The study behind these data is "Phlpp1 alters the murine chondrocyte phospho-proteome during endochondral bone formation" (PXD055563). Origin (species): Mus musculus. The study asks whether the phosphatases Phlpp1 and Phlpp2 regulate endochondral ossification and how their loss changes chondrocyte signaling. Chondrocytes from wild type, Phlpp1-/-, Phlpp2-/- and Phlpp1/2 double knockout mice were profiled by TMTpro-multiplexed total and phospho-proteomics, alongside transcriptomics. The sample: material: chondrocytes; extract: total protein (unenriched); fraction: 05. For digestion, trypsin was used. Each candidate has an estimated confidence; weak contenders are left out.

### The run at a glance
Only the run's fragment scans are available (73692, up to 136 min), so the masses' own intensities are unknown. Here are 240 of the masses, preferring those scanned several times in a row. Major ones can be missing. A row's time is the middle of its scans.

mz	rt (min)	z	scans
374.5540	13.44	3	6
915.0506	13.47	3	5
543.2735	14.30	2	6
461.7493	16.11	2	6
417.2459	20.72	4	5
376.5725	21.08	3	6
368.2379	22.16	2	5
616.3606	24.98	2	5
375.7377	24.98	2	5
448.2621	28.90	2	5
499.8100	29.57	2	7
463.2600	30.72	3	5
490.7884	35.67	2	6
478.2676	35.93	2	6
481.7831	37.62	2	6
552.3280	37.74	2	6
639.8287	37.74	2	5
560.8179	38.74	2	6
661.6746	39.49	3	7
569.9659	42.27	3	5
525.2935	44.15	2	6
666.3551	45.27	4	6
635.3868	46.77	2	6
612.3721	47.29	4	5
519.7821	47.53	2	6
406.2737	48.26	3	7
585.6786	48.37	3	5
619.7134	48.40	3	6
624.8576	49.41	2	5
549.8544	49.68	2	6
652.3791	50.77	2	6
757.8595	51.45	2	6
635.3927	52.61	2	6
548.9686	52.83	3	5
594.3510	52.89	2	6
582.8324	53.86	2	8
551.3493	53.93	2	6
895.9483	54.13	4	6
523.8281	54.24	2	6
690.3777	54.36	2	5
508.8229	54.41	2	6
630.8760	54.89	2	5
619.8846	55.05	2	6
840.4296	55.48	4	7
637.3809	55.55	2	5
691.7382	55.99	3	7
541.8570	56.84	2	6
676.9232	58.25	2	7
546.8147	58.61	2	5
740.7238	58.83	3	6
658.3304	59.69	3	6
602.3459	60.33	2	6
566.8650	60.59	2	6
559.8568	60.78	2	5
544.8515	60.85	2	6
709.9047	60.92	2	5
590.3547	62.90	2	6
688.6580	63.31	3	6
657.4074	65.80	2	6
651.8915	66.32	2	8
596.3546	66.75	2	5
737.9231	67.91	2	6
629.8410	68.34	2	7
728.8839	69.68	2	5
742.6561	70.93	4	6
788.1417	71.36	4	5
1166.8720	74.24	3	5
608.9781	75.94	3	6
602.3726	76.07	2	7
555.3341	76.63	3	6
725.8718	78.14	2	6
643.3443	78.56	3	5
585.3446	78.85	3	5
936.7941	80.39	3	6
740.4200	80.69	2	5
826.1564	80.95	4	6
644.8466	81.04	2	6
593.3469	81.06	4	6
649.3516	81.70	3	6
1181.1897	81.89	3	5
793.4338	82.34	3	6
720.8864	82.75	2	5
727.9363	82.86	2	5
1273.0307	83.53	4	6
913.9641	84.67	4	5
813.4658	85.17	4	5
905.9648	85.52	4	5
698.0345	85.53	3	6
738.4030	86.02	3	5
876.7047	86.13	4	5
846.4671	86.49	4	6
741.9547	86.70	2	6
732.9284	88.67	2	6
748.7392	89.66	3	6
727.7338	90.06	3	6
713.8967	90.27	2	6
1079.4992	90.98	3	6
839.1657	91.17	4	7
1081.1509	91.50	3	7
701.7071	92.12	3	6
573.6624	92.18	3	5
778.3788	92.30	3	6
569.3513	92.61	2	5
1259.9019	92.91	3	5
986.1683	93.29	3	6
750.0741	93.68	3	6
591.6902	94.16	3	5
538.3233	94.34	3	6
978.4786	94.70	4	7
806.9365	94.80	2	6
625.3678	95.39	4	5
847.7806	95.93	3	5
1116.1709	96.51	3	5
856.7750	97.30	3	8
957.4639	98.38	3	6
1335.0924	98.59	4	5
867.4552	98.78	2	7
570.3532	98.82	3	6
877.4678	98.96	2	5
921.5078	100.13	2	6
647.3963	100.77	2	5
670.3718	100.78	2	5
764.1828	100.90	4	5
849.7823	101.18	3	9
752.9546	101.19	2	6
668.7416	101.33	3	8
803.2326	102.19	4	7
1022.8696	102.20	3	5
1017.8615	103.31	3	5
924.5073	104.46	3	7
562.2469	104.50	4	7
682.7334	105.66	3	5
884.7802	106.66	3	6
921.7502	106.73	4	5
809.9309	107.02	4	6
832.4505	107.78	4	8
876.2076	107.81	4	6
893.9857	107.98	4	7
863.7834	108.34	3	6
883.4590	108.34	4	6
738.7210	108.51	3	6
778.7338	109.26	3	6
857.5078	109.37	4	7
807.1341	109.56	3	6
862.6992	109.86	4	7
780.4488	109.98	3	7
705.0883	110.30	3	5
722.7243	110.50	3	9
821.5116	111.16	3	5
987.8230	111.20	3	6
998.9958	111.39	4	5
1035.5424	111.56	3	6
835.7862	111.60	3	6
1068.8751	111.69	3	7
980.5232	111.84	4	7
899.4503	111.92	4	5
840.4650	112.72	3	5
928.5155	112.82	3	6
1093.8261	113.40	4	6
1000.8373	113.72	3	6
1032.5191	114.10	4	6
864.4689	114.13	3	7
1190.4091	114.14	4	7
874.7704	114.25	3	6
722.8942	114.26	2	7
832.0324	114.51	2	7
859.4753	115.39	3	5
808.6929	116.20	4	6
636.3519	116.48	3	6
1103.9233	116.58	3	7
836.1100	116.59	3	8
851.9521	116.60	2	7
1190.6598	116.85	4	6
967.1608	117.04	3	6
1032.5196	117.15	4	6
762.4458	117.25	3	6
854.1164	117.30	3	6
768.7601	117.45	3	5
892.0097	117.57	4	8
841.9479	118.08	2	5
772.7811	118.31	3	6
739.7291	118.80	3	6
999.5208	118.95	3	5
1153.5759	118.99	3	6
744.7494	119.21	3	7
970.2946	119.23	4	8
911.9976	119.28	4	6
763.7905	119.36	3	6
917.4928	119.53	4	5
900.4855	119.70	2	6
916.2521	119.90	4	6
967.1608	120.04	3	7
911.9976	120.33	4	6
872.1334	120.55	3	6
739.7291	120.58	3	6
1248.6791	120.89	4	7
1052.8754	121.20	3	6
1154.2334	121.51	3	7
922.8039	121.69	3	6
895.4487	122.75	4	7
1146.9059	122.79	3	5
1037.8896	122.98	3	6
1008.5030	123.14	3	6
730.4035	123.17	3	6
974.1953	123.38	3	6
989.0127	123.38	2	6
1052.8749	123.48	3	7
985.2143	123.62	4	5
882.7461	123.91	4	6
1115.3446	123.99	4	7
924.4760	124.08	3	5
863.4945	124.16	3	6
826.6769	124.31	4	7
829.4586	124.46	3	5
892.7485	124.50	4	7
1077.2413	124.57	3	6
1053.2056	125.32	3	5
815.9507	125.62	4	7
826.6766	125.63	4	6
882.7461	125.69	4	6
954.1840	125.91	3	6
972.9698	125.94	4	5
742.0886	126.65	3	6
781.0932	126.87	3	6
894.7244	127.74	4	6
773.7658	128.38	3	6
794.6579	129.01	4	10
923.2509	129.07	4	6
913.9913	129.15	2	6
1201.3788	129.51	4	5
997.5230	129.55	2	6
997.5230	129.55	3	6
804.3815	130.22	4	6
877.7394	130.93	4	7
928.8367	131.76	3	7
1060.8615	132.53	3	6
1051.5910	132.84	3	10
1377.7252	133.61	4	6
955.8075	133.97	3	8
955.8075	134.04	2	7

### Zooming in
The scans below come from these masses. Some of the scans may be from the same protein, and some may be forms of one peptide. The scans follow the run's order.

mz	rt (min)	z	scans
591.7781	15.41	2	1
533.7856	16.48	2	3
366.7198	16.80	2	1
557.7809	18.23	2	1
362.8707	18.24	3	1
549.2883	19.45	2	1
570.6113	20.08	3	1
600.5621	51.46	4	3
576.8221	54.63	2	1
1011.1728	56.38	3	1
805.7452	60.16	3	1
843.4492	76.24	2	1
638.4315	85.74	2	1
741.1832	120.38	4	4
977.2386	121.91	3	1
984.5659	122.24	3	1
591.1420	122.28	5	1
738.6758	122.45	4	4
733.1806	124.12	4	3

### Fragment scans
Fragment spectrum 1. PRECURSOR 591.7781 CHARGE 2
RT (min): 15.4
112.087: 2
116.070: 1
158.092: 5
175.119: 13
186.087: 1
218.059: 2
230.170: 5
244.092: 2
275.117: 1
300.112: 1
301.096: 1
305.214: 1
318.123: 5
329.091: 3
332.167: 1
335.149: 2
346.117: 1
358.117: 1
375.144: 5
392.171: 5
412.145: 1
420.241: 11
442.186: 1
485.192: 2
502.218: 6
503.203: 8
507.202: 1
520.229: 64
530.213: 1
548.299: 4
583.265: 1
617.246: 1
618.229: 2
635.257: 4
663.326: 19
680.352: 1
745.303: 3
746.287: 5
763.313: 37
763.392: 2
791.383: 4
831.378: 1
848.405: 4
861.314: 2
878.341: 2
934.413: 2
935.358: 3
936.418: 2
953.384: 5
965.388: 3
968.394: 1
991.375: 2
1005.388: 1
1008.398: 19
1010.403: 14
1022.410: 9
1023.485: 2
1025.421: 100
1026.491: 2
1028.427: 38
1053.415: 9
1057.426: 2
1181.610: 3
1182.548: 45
Fragment ions:
- y4, 520.229
- precursor, 1182.548
- y6, 763.313
- b3, 663.326
- y1, 175.119
- b1, 420.241
- y4-NH3, 503.203
- y4-H2O, 502.218
- y2-NH3, 318.123
- y6-NH3, 746.287
- y1-NH3, 158.092
- y3-NH3, 375.144
- y3, 392.171
- b2, 548.299
- b5, 848.405
- y5, 635.257
- b4, 791.383
- y6-H2O, 745.303
- Imm-R-NH3, 112.087
- a4, 763.392
- y2, 335.149
- y5-NH3, 618.229
- tag ion, 305.214
- int QGC(cam), 346.117
- y5-H2O, 617.246
- precursor-NH3++, 583.265
- b5-NH3, 831.378
Best match: (tmtpro)-DQDQGC(cam)R - 0.99
Source protein: Neutrophil gelatinase-associated lipocalin (Lcn2, P11672)

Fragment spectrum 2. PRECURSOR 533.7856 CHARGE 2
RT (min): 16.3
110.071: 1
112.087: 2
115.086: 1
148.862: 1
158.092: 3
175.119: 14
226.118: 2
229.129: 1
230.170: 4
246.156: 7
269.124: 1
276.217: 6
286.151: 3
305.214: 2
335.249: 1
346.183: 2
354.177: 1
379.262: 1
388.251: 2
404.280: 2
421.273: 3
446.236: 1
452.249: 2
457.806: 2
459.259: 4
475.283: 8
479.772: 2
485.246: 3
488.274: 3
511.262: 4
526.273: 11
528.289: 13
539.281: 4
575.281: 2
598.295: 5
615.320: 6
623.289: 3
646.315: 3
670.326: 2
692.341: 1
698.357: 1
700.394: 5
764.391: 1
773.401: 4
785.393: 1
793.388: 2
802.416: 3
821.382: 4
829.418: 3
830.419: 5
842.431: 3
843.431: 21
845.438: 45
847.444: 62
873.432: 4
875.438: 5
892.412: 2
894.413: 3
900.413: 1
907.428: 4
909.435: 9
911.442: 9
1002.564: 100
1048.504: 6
Fragment ions:
- y1, 175.119
- y5, 528.289
- b2-CH4SO, 475.283
- y6, 615.320
- y6-NH3, 598.295
- b4-CH4SO, 700.394
- y5-NH3, 511.262
- b2, 539.281
- y1-NH3, 158.092
- y3-NH3, 286.151
- b1, 452.249
- tag ion, 305.214
- Imm-R-NH3, 112.087
- b4, 764.391
Best match: (tmtpro)-M(ox)SQPAGR - 0.85
Source protein: RAP1 GTPase activating protein 2 (Rap1gap2, A0A140LI95)

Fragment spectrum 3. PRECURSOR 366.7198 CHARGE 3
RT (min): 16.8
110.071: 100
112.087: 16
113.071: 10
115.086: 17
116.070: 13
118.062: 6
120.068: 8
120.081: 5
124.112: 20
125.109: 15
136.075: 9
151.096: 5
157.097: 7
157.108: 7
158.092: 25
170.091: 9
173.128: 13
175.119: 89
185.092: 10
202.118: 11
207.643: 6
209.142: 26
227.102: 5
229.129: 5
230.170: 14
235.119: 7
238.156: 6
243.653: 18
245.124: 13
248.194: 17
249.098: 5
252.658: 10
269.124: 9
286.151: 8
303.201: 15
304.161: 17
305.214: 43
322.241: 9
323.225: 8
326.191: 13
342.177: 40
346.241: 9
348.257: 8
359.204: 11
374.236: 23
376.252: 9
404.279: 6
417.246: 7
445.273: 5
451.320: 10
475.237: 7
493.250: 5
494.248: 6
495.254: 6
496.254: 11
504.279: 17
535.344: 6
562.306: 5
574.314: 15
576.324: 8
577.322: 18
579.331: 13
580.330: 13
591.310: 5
Fragment ions: none made
Best match: not identified

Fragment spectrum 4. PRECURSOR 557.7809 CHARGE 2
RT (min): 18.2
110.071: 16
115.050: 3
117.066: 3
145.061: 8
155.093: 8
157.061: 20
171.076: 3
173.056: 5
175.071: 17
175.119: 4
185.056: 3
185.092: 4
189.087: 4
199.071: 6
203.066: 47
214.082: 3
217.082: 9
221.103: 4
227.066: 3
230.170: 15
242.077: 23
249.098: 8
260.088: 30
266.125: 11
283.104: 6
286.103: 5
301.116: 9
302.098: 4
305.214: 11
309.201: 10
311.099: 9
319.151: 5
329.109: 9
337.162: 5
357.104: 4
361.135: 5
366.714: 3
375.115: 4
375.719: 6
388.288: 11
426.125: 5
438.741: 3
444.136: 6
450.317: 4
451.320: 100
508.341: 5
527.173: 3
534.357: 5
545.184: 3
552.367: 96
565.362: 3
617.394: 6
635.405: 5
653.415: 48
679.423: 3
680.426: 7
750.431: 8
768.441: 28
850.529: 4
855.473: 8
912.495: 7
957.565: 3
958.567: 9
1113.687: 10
Fragment ions:
- y1, 451.320
- y2, 552.367
- y3, 653.415
- b2, 203.066
- b3, 260.088
- y4, 768.441
- b3-H2O, 242.077
- a2, 175.071
- tag ion, 305.214
- int DT, 217.082
- b4-H2O, 329.109
- y5, 855.473
- y4-H2O, 750.431
- int GS, 145.061
- y6, 912.495
- y4-H2O++, 375.719
- b5-H2O, 444.136
- int DT-H2O, 199.071
- int DG, 173.056
- y2-H2O, 534.357
- y3-H2O, 635.405
- int GSDT, 361.135
- int DT-CO, 189.087
- int DGSD, 375.115
- b6-H2O, 545.184
- b2-H2O, 185.056
- int GS-CO, 117.066
Best match: SDGSDTTK(tmtpro) - 0.99
Source protein: Beta-gamma crystallin domain containing 3 (Crybg3, A0A338P6N4)

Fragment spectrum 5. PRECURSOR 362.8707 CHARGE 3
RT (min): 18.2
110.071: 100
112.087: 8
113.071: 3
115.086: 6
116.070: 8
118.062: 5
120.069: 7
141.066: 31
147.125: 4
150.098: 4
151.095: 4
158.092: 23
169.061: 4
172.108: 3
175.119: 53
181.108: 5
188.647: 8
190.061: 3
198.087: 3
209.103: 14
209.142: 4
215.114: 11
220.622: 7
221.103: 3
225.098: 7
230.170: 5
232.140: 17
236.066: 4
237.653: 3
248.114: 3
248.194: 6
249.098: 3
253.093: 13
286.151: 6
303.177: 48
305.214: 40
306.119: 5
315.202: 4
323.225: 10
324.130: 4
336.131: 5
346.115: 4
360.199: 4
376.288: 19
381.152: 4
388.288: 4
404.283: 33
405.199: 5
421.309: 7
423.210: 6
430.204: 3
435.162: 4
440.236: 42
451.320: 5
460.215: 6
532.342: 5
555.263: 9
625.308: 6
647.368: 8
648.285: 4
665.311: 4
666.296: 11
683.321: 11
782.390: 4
Fragment ions:
- Imm-H, 110.071
- y1, 175.119
- y3, 303.177
- y4, 440.236
- tag ion, 305.214
- b1, 404.283
- y1-NH3, 158.092
- a1, 376.288
- y2, 232.140
- int HA, 209.103
- int DH, 253.093
- y2-NH3, 215.114
- y6, 683.321
- y6-NH3, 666.296
- y5, 555.263
- b3, 647.368
- Imm-R-NH3, 112.087
- y4++, 220.622
- int DH-CO, 225.098
- y3-NH3, 286.151
- y4-NH3, 423.210
- int HA-CO, 181.108
- b2, 532.342
- y6-H2O, 665.311
- int DHA, 324.130
- int QDH, 381.152
Best match: (tmtpro)-VQDHAGR - 0.99
Source protein: Beta-gamma crystallin domain containing 3 (Crybg3, A0A338P6N4)

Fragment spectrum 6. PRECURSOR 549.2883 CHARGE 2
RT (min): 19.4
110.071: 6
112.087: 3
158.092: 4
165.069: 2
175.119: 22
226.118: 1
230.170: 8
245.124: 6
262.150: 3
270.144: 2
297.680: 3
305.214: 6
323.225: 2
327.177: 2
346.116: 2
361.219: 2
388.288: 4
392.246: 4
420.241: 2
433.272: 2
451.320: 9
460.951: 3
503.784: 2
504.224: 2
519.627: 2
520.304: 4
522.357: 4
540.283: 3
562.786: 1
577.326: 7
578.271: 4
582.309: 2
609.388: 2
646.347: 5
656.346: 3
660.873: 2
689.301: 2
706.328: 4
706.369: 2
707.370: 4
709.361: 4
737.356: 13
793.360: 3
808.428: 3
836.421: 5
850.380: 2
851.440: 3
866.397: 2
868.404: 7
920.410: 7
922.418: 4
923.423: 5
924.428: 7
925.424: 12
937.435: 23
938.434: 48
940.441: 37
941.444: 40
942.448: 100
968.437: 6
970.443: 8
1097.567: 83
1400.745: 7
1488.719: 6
Fragment ions:
- precursor, 1097.567
- y1, 175.119
- b4, 737.356
- b3, 577.326
- tag ion, 305.214
- y2-NH3, 245.124
- b5, 836.421
- y1-NH3, 158.092
- a4, 709.361
- b1, 392.246
- y5, 578.271
- b2, 520.304
- y6, 706.328
- precursor-H2O++, 540.283
- Imm-R-NH3, 112.087
- a5, 808.428
- y2, 262.150
- y3, 361.219
- y4-NH3, 504.224
- y6-NH3, 689.301
Best match: (tmtpro)-SQGC(cam)VSR - 0.90
Source protein: Mitogen-activated protein kinase kinase kinase 4 (Map3k4, O08648)

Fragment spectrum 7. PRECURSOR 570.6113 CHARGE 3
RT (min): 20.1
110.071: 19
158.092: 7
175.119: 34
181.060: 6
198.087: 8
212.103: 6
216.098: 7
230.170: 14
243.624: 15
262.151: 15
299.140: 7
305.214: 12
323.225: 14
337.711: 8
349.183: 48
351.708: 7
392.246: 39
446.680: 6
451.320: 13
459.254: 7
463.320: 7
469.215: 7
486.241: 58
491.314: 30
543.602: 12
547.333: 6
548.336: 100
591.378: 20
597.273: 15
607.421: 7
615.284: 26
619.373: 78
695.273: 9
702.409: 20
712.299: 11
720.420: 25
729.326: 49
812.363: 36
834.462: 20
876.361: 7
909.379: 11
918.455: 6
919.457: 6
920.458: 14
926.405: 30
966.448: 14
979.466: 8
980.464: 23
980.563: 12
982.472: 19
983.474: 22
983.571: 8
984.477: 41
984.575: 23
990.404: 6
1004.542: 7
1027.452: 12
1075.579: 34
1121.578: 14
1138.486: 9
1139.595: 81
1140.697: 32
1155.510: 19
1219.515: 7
Fragment ions:
- b3, 548.336
- b4, 619.373
- y4, 486.241
- y6, 729.326
- y3, 349.183
- b1, 392.246
- y7-CH4SO, 812.363
- y1, 175.119
- b2, 491.314
- y8-CH4SO, 926.405
- y5, 615.284
- b5, 720.420
- a4, 591.378
- b6, 834.462
- b5-H2O, 702.409
- Imm-H, 110.071
- y11-CH4SO, 1155.510
- y2, 262.151
- y5-H2O, 597.273
- y4++, 243.624
- y9-CH4SO, 1027.452
- tag ion, 305.214
- y6-NH3, 712.299
- int TN-H2O, 198.087
- y7, 876.361
- a2, 463.320
- y11, 1219.515
- y5-H2O++, 299.140
- y4-NH3, 469.215
- int TN, 216.098
- y1-NH3, 158.092
- y8, 990.404
Best match: (tmtpro)-SVGATNM(ox)NEHSSR - 0.99
Source protein: Kinesin-like protein KIF3A (Kif3a, P28741) (or a close relative)

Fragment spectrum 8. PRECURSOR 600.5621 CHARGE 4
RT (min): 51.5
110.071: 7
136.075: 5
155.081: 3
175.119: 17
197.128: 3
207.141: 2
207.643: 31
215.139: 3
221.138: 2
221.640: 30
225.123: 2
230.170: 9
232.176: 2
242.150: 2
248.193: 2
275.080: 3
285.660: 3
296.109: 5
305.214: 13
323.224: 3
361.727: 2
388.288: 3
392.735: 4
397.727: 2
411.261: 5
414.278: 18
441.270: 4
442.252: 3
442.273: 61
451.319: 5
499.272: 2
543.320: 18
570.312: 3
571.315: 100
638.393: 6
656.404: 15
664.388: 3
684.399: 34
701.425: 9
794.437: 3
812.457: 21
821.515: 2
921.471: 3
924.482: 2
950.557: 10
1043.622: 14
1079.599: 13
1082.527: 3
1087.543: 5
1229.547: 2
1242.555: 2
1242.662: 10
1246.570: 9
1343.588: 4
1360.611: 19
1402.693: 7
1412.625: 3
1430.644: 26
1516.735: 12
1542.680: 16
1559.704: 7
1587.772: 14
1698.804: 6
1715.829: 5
Fragment ions:
- b2, 571.315
- b1, 442.273
- b3, 684.399
- b1++, 221.640
- b4, 812.457
- a2, 543.320
- a1, 414.278
- y1, 175.119
- a3, 656.404
- y10, 1587.772
- tag ion, 305.214
- y6, 1079.599
- y9, 1516.735
- y7, 1242.662
- y5, 950.557
- Imm-H, 110.071
- y8, 1402.693
- y11-NH3, 1698.804
- y11, 1715.829
- y4++, 411.261
- Imm-Y, 136.075
- b5++, 442.252
- int NC(cam), 275.080
- int LQ, 242.150
- b6++, 499.272
- y4, 821.515
- y3++, 361.727
- b4-H2O++, 397.727
Best match: (tmtpro)-HELQANC(cam)YEEVK(tmtpro)DR - 0.99
Source protein: Cofilin-1 (Cfl1, P18760)

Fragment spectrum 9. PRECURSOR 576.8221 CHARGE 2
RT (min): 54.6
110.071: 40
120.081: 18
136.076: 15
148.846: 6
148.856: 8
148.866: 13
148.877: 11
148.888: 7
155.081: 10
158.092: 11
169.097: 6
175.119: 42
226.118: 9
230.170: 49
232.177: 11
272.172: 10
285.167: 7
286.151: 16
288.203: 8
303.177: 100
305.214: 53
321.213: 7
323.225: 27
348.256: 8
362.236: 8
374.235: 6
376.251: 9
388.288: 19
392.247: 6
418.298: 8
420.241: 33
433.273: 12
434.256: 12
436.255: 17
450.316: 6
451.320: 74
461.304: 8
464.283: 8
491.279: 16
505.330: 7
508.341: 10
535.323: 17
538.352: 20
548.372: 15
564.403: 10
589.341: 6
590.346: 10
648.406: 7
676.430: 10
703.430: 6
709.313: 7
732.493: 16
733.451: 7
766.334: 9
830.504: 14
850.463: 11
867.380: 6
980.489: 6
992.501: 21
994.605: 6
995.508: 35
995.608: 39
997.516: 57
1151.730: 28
Fragment ions:
- y2, 303.177
- tag ion, 305.214
- y1, 175.119
- b1, 436.255
- b2, 535.323
- y2-NH3, 286.151
- b5, 850.463
- y1-NH3, 158.092
- b3, 648.406
- y2-H2O, 285.167
Best match: (tmtpro)-MVLSDQR - 0.95
Source protein: Disks large-associated protein 5 (Dlgap5, Q8K4R9)

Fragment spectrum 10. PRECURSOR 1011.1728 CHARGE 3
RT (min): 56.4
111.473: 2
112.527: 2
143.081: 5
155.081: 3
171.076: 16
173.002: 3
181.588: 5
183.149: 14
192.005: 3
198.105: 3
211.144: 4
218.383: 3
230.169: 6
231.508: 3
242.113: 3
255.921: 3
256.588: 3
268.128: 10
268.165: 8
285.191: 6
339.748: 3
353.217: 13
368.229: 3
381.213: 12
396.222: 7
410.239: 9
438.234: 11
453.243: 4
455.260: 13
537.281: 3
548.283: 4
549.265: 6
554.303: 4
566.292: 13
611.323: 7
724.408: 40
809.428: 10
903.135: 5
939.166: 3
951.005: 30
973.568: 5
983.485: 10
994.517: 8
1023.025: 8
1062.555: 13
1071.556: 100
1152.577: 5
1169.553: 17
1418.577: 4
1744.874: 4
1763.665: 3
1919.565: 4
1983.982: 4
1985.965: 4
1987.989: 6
Fragment ions:
- y16++, 994.517
- y8, 1152.577
- y7++, 548.283
Best match: (tmtpro)-MDC(cam)FSVETNLPLPAGDANTN(deam)QK(tmtpro) - 0.25; (tmtpro)-MDC(cam)FSVETNLPLPAGDAN(deam)TNQK(tmtpro) - 0.25; (tmtpro)-FNEALDIM(ox)NRAVSSNVGAYMQPGAR - 0.05
Source protein: Disks large-associated protein 5 (Dlgap5, Q8K4R9), if the peptide is right

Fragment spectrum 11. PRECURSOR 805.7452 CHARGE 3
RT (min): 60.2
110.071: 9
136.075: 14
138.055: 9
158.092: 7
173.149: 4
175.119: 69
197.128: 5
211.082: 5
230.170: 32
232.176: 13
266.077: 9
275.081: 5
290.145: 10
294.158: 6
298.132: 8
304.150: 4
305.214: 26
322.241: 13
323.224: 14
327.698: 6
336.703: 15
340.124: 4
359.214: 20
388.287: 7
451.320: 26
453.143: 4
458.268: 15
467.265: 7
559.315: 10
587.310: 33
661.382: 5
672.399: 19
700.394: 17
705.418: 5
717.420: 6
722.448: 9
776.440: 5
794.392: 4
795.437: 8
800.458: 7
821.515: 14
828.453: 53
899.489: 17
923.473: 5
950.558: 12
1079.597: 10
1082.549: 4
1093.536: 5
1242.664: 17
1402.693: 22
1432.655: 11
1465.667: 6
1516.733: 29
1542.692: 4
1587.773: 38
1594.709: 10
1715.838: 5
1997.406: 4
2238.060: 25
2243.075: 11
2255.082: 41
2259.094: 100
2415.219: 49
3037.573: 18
Against scan 8, the neutral mass is about 15.99 Da heavier. Shared peaks include scan 8's y4, y5, y6, y7, y8, y9, y10 and y11. Moved by the same mass: that scan's b1 to 458.268, b2 to 587.310, b3 to 700.394, b4 to 828.453.
Fragment ions:
- y1, 175.119
- b4, 828.453
- precursor, 2415.219
- y10, 1587.773
- b2, 587.310
- y9, 1516.733
- tag ion, 305.214
- y8, 1402.693
- a3, 672.399
- b5, 899.489
- y7, 1242.664
- b3, 700.394
- b1, 458.268
- y4, 821.515
- Imm-Y, 136.075
- y5, 950.558
- y6, 1079.597
- y2, 290.145
- b10, 1594.709
- a2, 559.315
- y3, 722.448
- Imm-H, 110.071
- a4, 800.458
- y1-NH3, 158.092
- y5-NH3++, 467.265
- b2++, 294.158
- b9, 1465.667
- y3-NH3, 705.418
- y11, 1715.838
- int NC(cam), 275.081
- y10++, 794.392
- int C(cam)YE, 453.143
Best match: (tmtpro)-H(ox)ELQANC(cam)YEEVK(tmtpro)DR - 0.90
Source protein: Cofilin-1 (Cfl1, P18760)

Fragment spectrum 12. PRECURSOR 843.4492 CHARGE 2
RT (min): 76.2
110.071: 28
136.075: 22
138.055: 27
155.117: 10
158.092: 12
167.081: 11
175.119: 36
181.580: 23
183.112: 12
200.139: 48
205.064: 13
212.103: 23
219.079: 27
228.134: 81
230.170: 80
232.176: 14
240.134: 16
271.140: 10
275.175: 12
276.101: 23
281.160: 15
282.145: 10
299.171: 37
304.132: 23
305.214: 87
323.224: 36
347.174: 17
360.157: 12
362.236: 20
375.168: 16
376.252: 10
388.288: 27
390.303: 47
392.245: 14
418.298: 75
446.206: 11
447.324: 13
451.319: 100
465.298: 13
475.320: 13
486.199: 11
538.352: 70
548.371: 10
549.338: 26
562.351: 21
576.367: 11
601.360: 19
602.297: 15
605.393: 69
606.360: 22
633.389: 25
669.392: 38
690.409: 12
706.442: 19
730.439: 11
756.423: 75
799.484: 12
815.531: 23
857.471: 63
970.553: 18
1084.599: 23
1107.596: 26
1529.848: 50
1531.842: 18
Fragment ions:
- y1, 451.319
- tag ion, 305.214
- b2, 228.134
- y4, 756.423
- y2, 538.352
- y5, 857.471
- a2, 200.139
- y3, 669.392
- b3, 299.171
- int M(ox)GV, 304.132
- int AM(ox)G, 276.101
- y7, 1084.599
- y6, 970.553
- int AM(ox)GV, 375.168
- b6, 602.297
- b3-H2O, 281.160
- b5-NH3, 486.199
- b4, 446.206
- b3-NH3, 282.145
- int GVN, 271.140
Best match: NLAM(ox)GVNLTSMSK(tmtpro) - 0.99
Source protein: Proliferating cell nuclear antigen (Pcna, P17918)

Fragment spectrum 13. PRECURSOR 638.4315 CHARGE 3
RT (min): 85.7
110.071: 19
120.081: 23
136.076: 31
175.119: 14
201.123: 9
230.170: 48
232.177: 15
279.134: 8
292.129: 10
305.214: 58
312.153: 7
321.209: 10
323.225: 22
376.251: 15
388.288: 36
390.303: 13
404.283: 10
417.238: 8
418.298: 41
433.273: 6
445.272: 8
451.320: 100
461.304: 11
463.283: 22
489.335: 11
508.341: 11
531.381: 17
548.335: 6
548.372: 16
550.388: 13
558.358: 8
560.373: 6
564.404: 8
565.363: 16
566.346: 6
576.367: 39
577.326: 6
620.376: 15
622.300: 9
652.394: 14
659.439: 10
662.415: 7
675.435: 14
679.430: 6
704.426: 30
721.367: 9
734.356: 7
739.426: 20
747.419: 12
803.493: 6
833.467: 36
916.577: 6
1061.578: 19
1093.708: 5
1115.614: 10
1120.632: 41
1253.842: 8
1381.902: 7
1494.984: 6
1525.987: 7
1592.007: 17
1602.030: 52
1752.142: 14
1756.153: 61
Fragment ions:
- y1, 451.320
- tag ion, 305.214
- b1, 418.298
- b2, 531.381
- a1, 390.303
- y7+++, 461.304
- b3, 659.439
- y6, 1253.842
- y7, 1381.902
- y8, 1494.984
- b6, 916.577
- b5, 803.493
Best match: (tmtpro)-LIQGSILK(tmtpro)K(tmtpro) isolated at M+1 - 0.98
Source protein: Proliferating cell nuclear antigen (Pcna, P17918)

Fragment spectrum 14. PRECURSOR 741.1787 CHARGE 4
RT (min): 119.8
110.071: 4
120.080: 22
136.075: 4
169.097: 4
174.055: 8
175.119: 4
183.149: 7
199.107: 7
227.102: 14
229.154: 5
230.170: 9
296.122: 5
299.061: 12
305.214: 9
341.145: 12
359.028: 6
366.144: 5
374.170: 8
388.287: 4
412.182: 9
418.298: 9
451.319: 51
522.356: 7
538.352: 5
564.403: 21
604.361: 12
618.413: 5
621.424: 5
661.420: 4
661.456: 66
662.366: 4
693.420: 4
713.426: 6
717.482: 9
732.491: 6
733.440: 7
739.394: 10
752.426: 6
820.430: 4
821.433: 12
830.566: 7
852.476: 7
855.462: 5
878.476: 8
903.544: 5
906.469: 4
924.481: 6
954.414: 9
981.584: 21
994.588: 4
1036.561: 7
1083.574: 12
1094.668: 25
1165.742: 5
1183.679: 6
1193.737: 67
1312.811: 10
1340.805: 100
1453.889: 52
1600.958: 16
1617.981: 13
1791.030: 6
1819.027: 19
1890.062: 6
Fragment ions:
- b6, 1340.805
- b5, 1193.737
- y3, 661.456
- b7, 1453.889
- y1, 451.319
- b4, 1094.668
- Imm-F, 120.080
- y2, 564.403
- b3, 981.584
- b9, 1819.027
- b8, 1600.958
- int PE, 227.102
- int PEN, 341.145
- a6, 1312.811
- int APEN, 412.182
- tag ion, 305.214
- int PE-CO, 199.107
- y4, 732.491
- a9, 1791.030
- b10, 1890.062
- a5, 1165.742
- int FW(diox), 366.144
- int AP, 169.097
Best match: (tmtpro)-K(tmtpro)EDLVFIFW(diox)APENAPLK(tmtpro) - 0.90
Source protein: Cofilin-1 (Cfl1, P18760)

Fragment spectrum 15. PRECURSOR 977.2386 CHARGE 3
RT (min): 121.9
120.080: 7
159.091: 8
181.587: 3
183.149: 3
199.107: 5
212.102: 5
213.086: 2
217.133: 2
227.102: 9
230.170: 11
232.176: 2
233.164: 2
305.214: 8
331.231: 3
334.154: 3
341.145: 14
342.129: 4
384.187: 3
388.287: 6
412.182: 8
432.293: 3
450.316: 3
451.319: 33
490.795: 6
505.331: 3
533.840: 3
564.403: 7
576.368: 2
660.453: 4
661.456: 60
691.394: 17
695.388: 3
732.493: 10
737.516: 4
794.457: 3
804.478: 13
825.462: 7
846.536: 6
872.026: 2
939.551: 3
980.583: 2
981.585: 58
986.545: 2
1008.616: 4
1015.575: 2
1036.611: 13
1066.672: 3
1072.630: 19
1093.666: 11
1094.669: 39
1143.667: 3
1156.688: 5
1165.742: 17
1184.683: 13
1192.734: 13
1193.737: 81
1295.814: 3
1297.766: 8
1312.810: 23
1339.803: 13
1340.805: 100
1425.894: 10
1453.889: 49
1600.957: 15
Relative to scan 14, this peptide measures about 31.99 Da lighter. The peaks in common include scan 14's b5, b6, b7, b8, y1, y2, y3 and y4.
Fragment ions:
- b6, 1340.805
- b5, 1193.737
- y3, 661.456
- b3, 981.585
- b7, 1453.889
- b4, 1094.669
- y1, 451.319
- a6, 1312.810
- y7, 1072.630
- a5, 1165.742
- b8, 1600.957
- int PEN, 341.145
- y4, 732.493
- a7, 1425.894
- int PE, 227.102
- Imm-W, 159.091
- tag ion, 305.214
- int APEN, 412.182
- y2, 564.403
- Imm-F, 120.080
- y5, 846.536
- int PE-CO, 199.107
- b1, 737.516
- y8, 1143.667
- y3++, 331.231
- a4, 1066.672
- int FW, 334.154
Best match: (tmtpro)-K(tmtpro)EDLVFIFWAPENAPLK(tmtpro) - 0.99
Source protein: Cofilin-1 (Cfl1, P18760)

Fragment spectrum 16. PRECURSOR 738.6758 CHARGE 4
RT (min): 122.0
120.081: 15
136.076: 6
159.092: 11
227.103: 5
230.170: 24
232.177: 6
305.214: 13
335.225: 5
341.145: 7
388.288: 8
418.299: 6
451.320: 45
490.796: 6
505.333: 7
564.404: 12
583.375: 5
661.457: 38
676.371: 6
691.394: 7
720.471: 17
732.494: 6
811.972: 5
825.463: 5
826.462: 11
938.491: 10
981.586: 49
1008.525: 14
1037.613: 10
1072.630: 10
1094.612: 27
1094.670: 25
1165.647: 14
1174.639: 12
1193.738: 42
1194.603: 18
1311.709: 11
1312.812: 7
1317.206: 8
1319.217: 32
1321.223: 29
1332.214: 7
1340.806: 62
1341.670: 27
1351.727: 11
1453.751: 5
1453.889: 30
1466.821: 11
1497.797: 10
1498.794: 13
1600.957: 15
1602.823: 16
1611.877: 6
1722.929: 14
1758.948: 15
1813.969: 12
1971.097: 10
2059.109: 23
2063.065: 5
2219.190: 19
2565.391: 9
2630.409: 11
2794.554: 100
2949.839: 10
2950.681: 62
Against scan 15, this peptide measures about 21.98 Da heavier. Recurring here: scan 15's b5, b6, b7, b8, y1, y2, y3 and y4. Moved by the same mass: that scan's y7 to 1094.612, y8 to 1165.647.
Fragment ions:
- b6, 1340.806
- b3, 981.586
- y1, 451.320
- b5, 1193.738
- y3, 661.457
- b7, 1453.889
- y7, 1094.612
- b4, 1094.670
- Imm-F, 120.081
- y12, 1758.948
- b8, 1600.957
- y8, 1165.647
- y10, 1498.794
- tag ion, 305.214
- y2, 564.404
- y9, 1351.727
- Imm-W, 159.092
- y14, 1971.097
- a6, 1312.812
- y4, 732.494
- y9++, 676.371
- y11, 1611.877
Best match: (tmtpro)-K(tmtpro)EDLVFIFWAPENAPLK(tmtpro) + a sodium ion in place of a proton (+21.982 Da) (site open) - 0.90
Source protein: Cofilin-1 (Cfl1, P18760)

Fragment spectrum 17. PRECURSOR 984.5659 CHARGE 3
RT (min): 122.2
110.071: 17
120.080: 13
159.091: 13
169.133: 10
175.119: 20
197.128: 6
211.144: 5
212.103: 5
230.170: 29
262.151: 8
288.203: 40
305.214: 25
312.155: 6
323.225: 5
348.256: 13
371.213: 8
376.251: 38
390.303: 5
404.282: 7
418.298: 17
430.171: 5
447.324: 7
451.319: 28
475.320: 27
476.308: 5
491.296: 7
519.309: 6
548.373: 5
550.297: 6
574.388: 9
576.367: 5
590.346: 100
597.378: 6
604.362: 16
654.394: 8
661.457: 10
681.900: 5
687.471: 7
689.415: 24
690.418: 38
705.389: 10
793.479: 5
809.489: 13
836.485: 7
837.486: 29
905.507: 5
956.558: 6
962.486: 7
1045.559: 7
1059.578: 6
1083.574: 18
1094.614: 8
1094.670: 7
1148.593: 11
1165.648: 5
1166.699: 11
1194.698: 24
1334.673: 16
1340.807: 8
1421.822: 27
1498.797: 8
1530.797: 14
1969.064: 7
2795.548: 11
Fragment ions:
- y1, 451.319
- tag ion, 305.214
- Imm-F, 120.080
- Imm-W, 159.091
- y3, 661.457
- y10, 1498.797
- y7, 1094.614
- b6, 1340.807
- b4, 1094.670
- b3++, 491.296
- b5++, 597.378
- y8, 1165.648
Best match: (tmtpro)-K(tmtpro)EDLVFIFWAPENAPLK(tmtpro) with a sodium ion in place of a proton (+21.982 Da) (unlocalised) - 0.40
Source protein: Cofilin-1 (Cfl1, P18760), if the peptide is right

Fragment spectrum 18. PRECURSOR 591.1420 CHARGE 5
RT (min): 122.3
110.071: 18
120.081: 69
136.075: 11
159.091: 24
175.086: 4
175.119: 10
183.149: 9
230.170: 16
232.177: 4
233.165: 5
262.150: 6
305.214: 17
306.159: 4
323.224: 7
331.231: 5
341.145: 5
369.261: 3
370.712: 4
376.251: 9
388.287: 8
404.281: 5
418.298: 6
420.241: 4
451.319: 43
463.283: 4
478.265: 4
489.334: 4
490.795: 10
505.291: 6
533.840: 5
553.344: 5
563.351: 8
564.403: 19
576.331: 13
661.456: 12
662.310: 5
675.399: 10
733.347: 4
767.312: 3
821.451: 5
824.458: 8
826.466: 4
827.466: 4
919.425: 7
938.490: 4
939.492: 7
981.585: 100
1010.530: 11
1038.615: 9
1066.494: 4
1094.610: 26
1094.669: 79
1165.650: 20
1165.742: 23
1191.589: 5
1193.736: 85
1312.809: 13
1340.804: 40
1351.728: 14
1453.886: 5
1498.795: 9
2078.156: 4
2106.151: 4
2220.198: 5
Same neutral mass as scan 16, at another charge and at about the same time. Shared peaks include that scan's b7, y1, y2, y3, y7, y8, y9 and y10.
Fragment ions:
- b3, 981.585
- b5, 1193.736
- b4, 1094.669
- Imm-F, 120.081
- y1, 451.319
- b6, 1340.804
- y7, 1094.610
- Imm-W, 159.091
- a5, 1165.742
- y8, 1165.650
- y2, 564.403
- tag ion, 305.214
- y9, 1351.728
- a6, 1312.809
- y3, 661.456
- y10, 1498.795
- b7, 1453.886
- b13, 2220.198
- y3++, 331.231
- a12, 2078.156
- b12, 2106.151
- b1++, 369.261
Best match: (tmtpro)-K(tmtpro)EDLVFIFWAPENAPLK(tmtpro) + a sodium ion in place of a proton (+21.982 Da) (site open) - 0.90
Source protein: Cofilin-1 (Cfl1, P18760)

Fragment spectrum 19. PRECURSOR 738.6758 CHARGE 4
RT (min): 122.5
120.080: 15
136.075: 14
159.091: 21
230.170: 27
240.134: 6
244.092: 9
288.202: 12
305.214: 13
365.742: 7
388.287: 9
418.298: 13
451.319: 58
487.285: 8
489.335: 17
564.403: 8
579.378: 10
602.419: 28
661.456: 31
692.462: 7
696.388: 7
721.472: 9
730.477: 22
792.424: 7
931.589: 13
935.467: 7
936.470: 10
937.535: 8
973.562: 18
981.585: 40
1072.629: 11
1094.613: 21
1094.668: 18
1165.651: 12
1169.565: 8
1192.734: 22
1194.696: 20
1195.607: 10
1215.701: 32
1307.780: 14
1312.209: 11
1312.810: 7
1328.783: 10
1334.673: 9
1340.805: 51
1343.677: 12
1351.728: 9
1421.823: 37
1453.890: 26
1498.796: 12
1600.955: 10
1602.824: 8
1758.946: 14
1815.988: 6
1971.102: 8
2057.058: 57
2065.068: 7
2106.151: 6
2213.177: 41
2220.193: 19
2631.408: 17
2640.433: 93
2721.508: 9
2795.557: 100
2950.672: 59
Same precursor as scan 16. Shared peaks include scan 16's y2, y3, y7, y8, y9, y10, y12 and y14.
Fragment ions:
- y1, 451.319
- b6, 1340.805
- b3, 981.585
- y3, 661.456
- b7, 1453.890
- y7, 1094.613
- Imm-W, 159.091
- b13, 2220.193
- b4, 1094.668
- Imm-F, 120.080
- y12, 1758.946
- tag ion, 305.214
- y10, 1498.796
- y8, 1165.651
- b8, 1600.955
- y9, 1351.728
- y14, 1971.102
- y2, 564.403
- a6, 1312.810
- b12, 2106.151
Best match: (tmtpro)-K(tmtpro)EDLVFIFWAPENAPLK(tmtpro), carrying a sodium ion in place of a proton (+21.982 Da) at an undetermined site - 0.90
Source protein: Cofilin-1 (Cfl1, P18760)

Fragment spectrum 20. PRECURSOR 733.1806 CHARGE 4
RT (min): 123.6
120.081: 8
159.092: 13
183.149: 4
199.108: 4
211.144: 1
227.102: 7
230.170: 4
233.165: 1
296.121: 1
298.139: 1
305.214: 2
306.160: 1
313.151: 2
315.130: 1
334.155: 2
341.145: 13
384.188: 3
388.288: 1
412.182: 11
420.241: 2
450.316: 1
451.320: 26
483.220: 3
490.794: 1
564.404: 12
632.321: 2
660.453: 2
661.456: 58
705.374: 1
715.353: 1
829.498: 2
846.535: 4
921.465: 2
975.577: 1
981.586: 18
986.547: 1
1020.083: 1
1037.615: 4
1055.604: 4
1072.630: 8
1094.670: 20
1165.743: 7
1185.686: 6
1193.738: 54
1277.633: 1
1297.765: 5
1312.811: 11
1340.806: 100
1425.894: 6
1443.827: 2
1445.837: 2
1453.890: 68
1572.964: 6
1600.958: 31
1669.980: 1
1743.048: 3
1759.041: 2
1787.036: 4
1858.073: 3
Same neutral mass as scan 15, in a different charge state, but 2 min later. Shared peaks include scan 15's b6, b7, b8, y1, y2, y3, y5 and y7.
Fragment ions:
- b6, 1340.806
- b7, 1453.890
- y3, 661.456
- b5, 1193.738
- b8, 1600.958
- y1, 451.320
- b4, 1094.670
- b3, 981.586
- int PEN, 341.145
- Imm-W, 159.092
- y2, 564.404
- int APEN, 412.182
- a6, 1312.811
- Imm-F, 120.081
- y7, 1072.630
- int PE, 227.102
- a5, 1165.743
- a7, 1425.894
- a8, 1572.964
- b9, 1787.036
- y5, 846.535
- int PE-CO, 199.108
- int PL-CO, 183.149
- y7-NH3, 1055.604
- b10, 1858.073
- a9, 1759.041
- tag ion, 305.214
- int FW, 334.155
- int PL, 211.144
- y6, 975.577
- int ENA, 315.130
- int APE, 298.139
- int FW-CO, 306.160
Best match: (tmtpro)-K(tmtpro)EDLVFIFWAPENAPLK(tmtpro) - 0.99
Source protein: Cofilin-1 (Cfl1, P18760)

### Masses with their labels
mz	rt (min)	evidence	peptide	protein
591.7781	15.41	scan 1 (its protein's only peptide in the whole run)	(tmtpro)-DQDQGC(cam)R	Lcn2 (rests on one peptide)
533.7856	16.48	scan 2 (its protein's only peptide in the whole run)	(tmtpro)-M(ox)SQPAGR	Rap1gap2 (rests on one peptide)
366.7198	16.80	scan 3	unknown	-
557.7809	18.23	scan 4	SDGSDTTK(tmtpro)	Crybg3
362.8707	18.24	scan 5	(tmtpro)-VQDHAGR	Crybg3
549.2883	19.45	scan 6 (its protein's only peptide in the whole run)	(tmtpro)-SQGC(cam)VSR	Map3k4 (rests on one peptide)
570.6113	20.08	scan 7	(tmtpro)-SVGATNM(ox)NEHSSR	Kif3a (or a close relative)
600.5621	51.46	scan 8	(tmtpro)-HELQANC(cam)YEEVK(tmtpro)DR	Cfl1
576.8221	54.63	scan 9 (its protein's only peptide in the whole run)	(tmtpro)-MVLSDQR	Dlgap5 (rests on one peptide)
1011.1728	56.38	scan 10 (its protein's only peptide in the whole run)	(tmtpro)-MDC(cam)FSVETNLPLPAGDANTN(deam)QK(tmtpro) (only a guess)	Dlgap5, if the peptide is right (rests on one peptide)
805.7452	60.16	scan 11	(tmtpro)-H(ox)ELQANC(cam)YEEVK(tmtpro)DR	Cfl1
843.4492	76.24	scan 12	NLAM(ox)GVNLTSMSK(tmtpro)	Pcna
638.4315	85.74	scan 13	(tmtpro)-LIQGSILK(tmtpro)K(tmtpro) isolated at M+1	Pcna
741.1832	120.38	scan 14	(tmtpro)-K(tmtpro)EDLVFIFW(diox)APENAPLK(tmtpro)	Cfl1
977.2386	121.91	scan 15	(tmtpro)-K(tmtpro)EDLVFIFWAPENAPLK(tmtpro)	Cfl1
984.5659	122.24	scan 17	(tmtpro)-K(tmtpro)EDLVFIFWAPENAPLK(tmtpro) and a sodium ion in place of a proton (+21.982 Da), position not fixed by the fragments (only a guess)	Cfl1, if the peptide is right
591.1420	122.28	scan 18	(tmtpro)-K(tmtpro)EDLVFIFWAPENAPLK(tmtpro) and a sodium ion in place of a proton (+21.982 Da), position not fixed by the fragments	Cfl1
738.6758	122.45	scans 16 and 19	(tmtpro)-K(tmtpro)EDLVFIFWAPENAPLK(tmtpro), carrying a sodium ion in place of a proton (+21.982 Da) at an undetermined site	Cfl1
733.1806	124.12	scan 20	(tmtpro)-K(tmtpro)EDLVFIFWAPENAPLK(tmtpro)	Cfl1

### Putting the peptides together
- Scans 4 and 5: 2 peptides of Beta-gamma crystallin domain containing 3 (Crybg3, A0A338P6N4). These scans cover residues 433-440 and 2249-2255 of its 2952 residues.
- Scans 8, 11, 14, 15, 16, 18, 19 and 20: 2 peptides of Cofilin-1 (Cfl1, P18760). These scans cover residues 96-112 and 133-146 of its 166 residues. Scan 17 may belong here too.
- Scans 12 and 13: 2 peptides of Proliferating cell nuclear antigen (Pcna, P17918). These scans cover residues 6-14 and 65-77 of its 261 residues.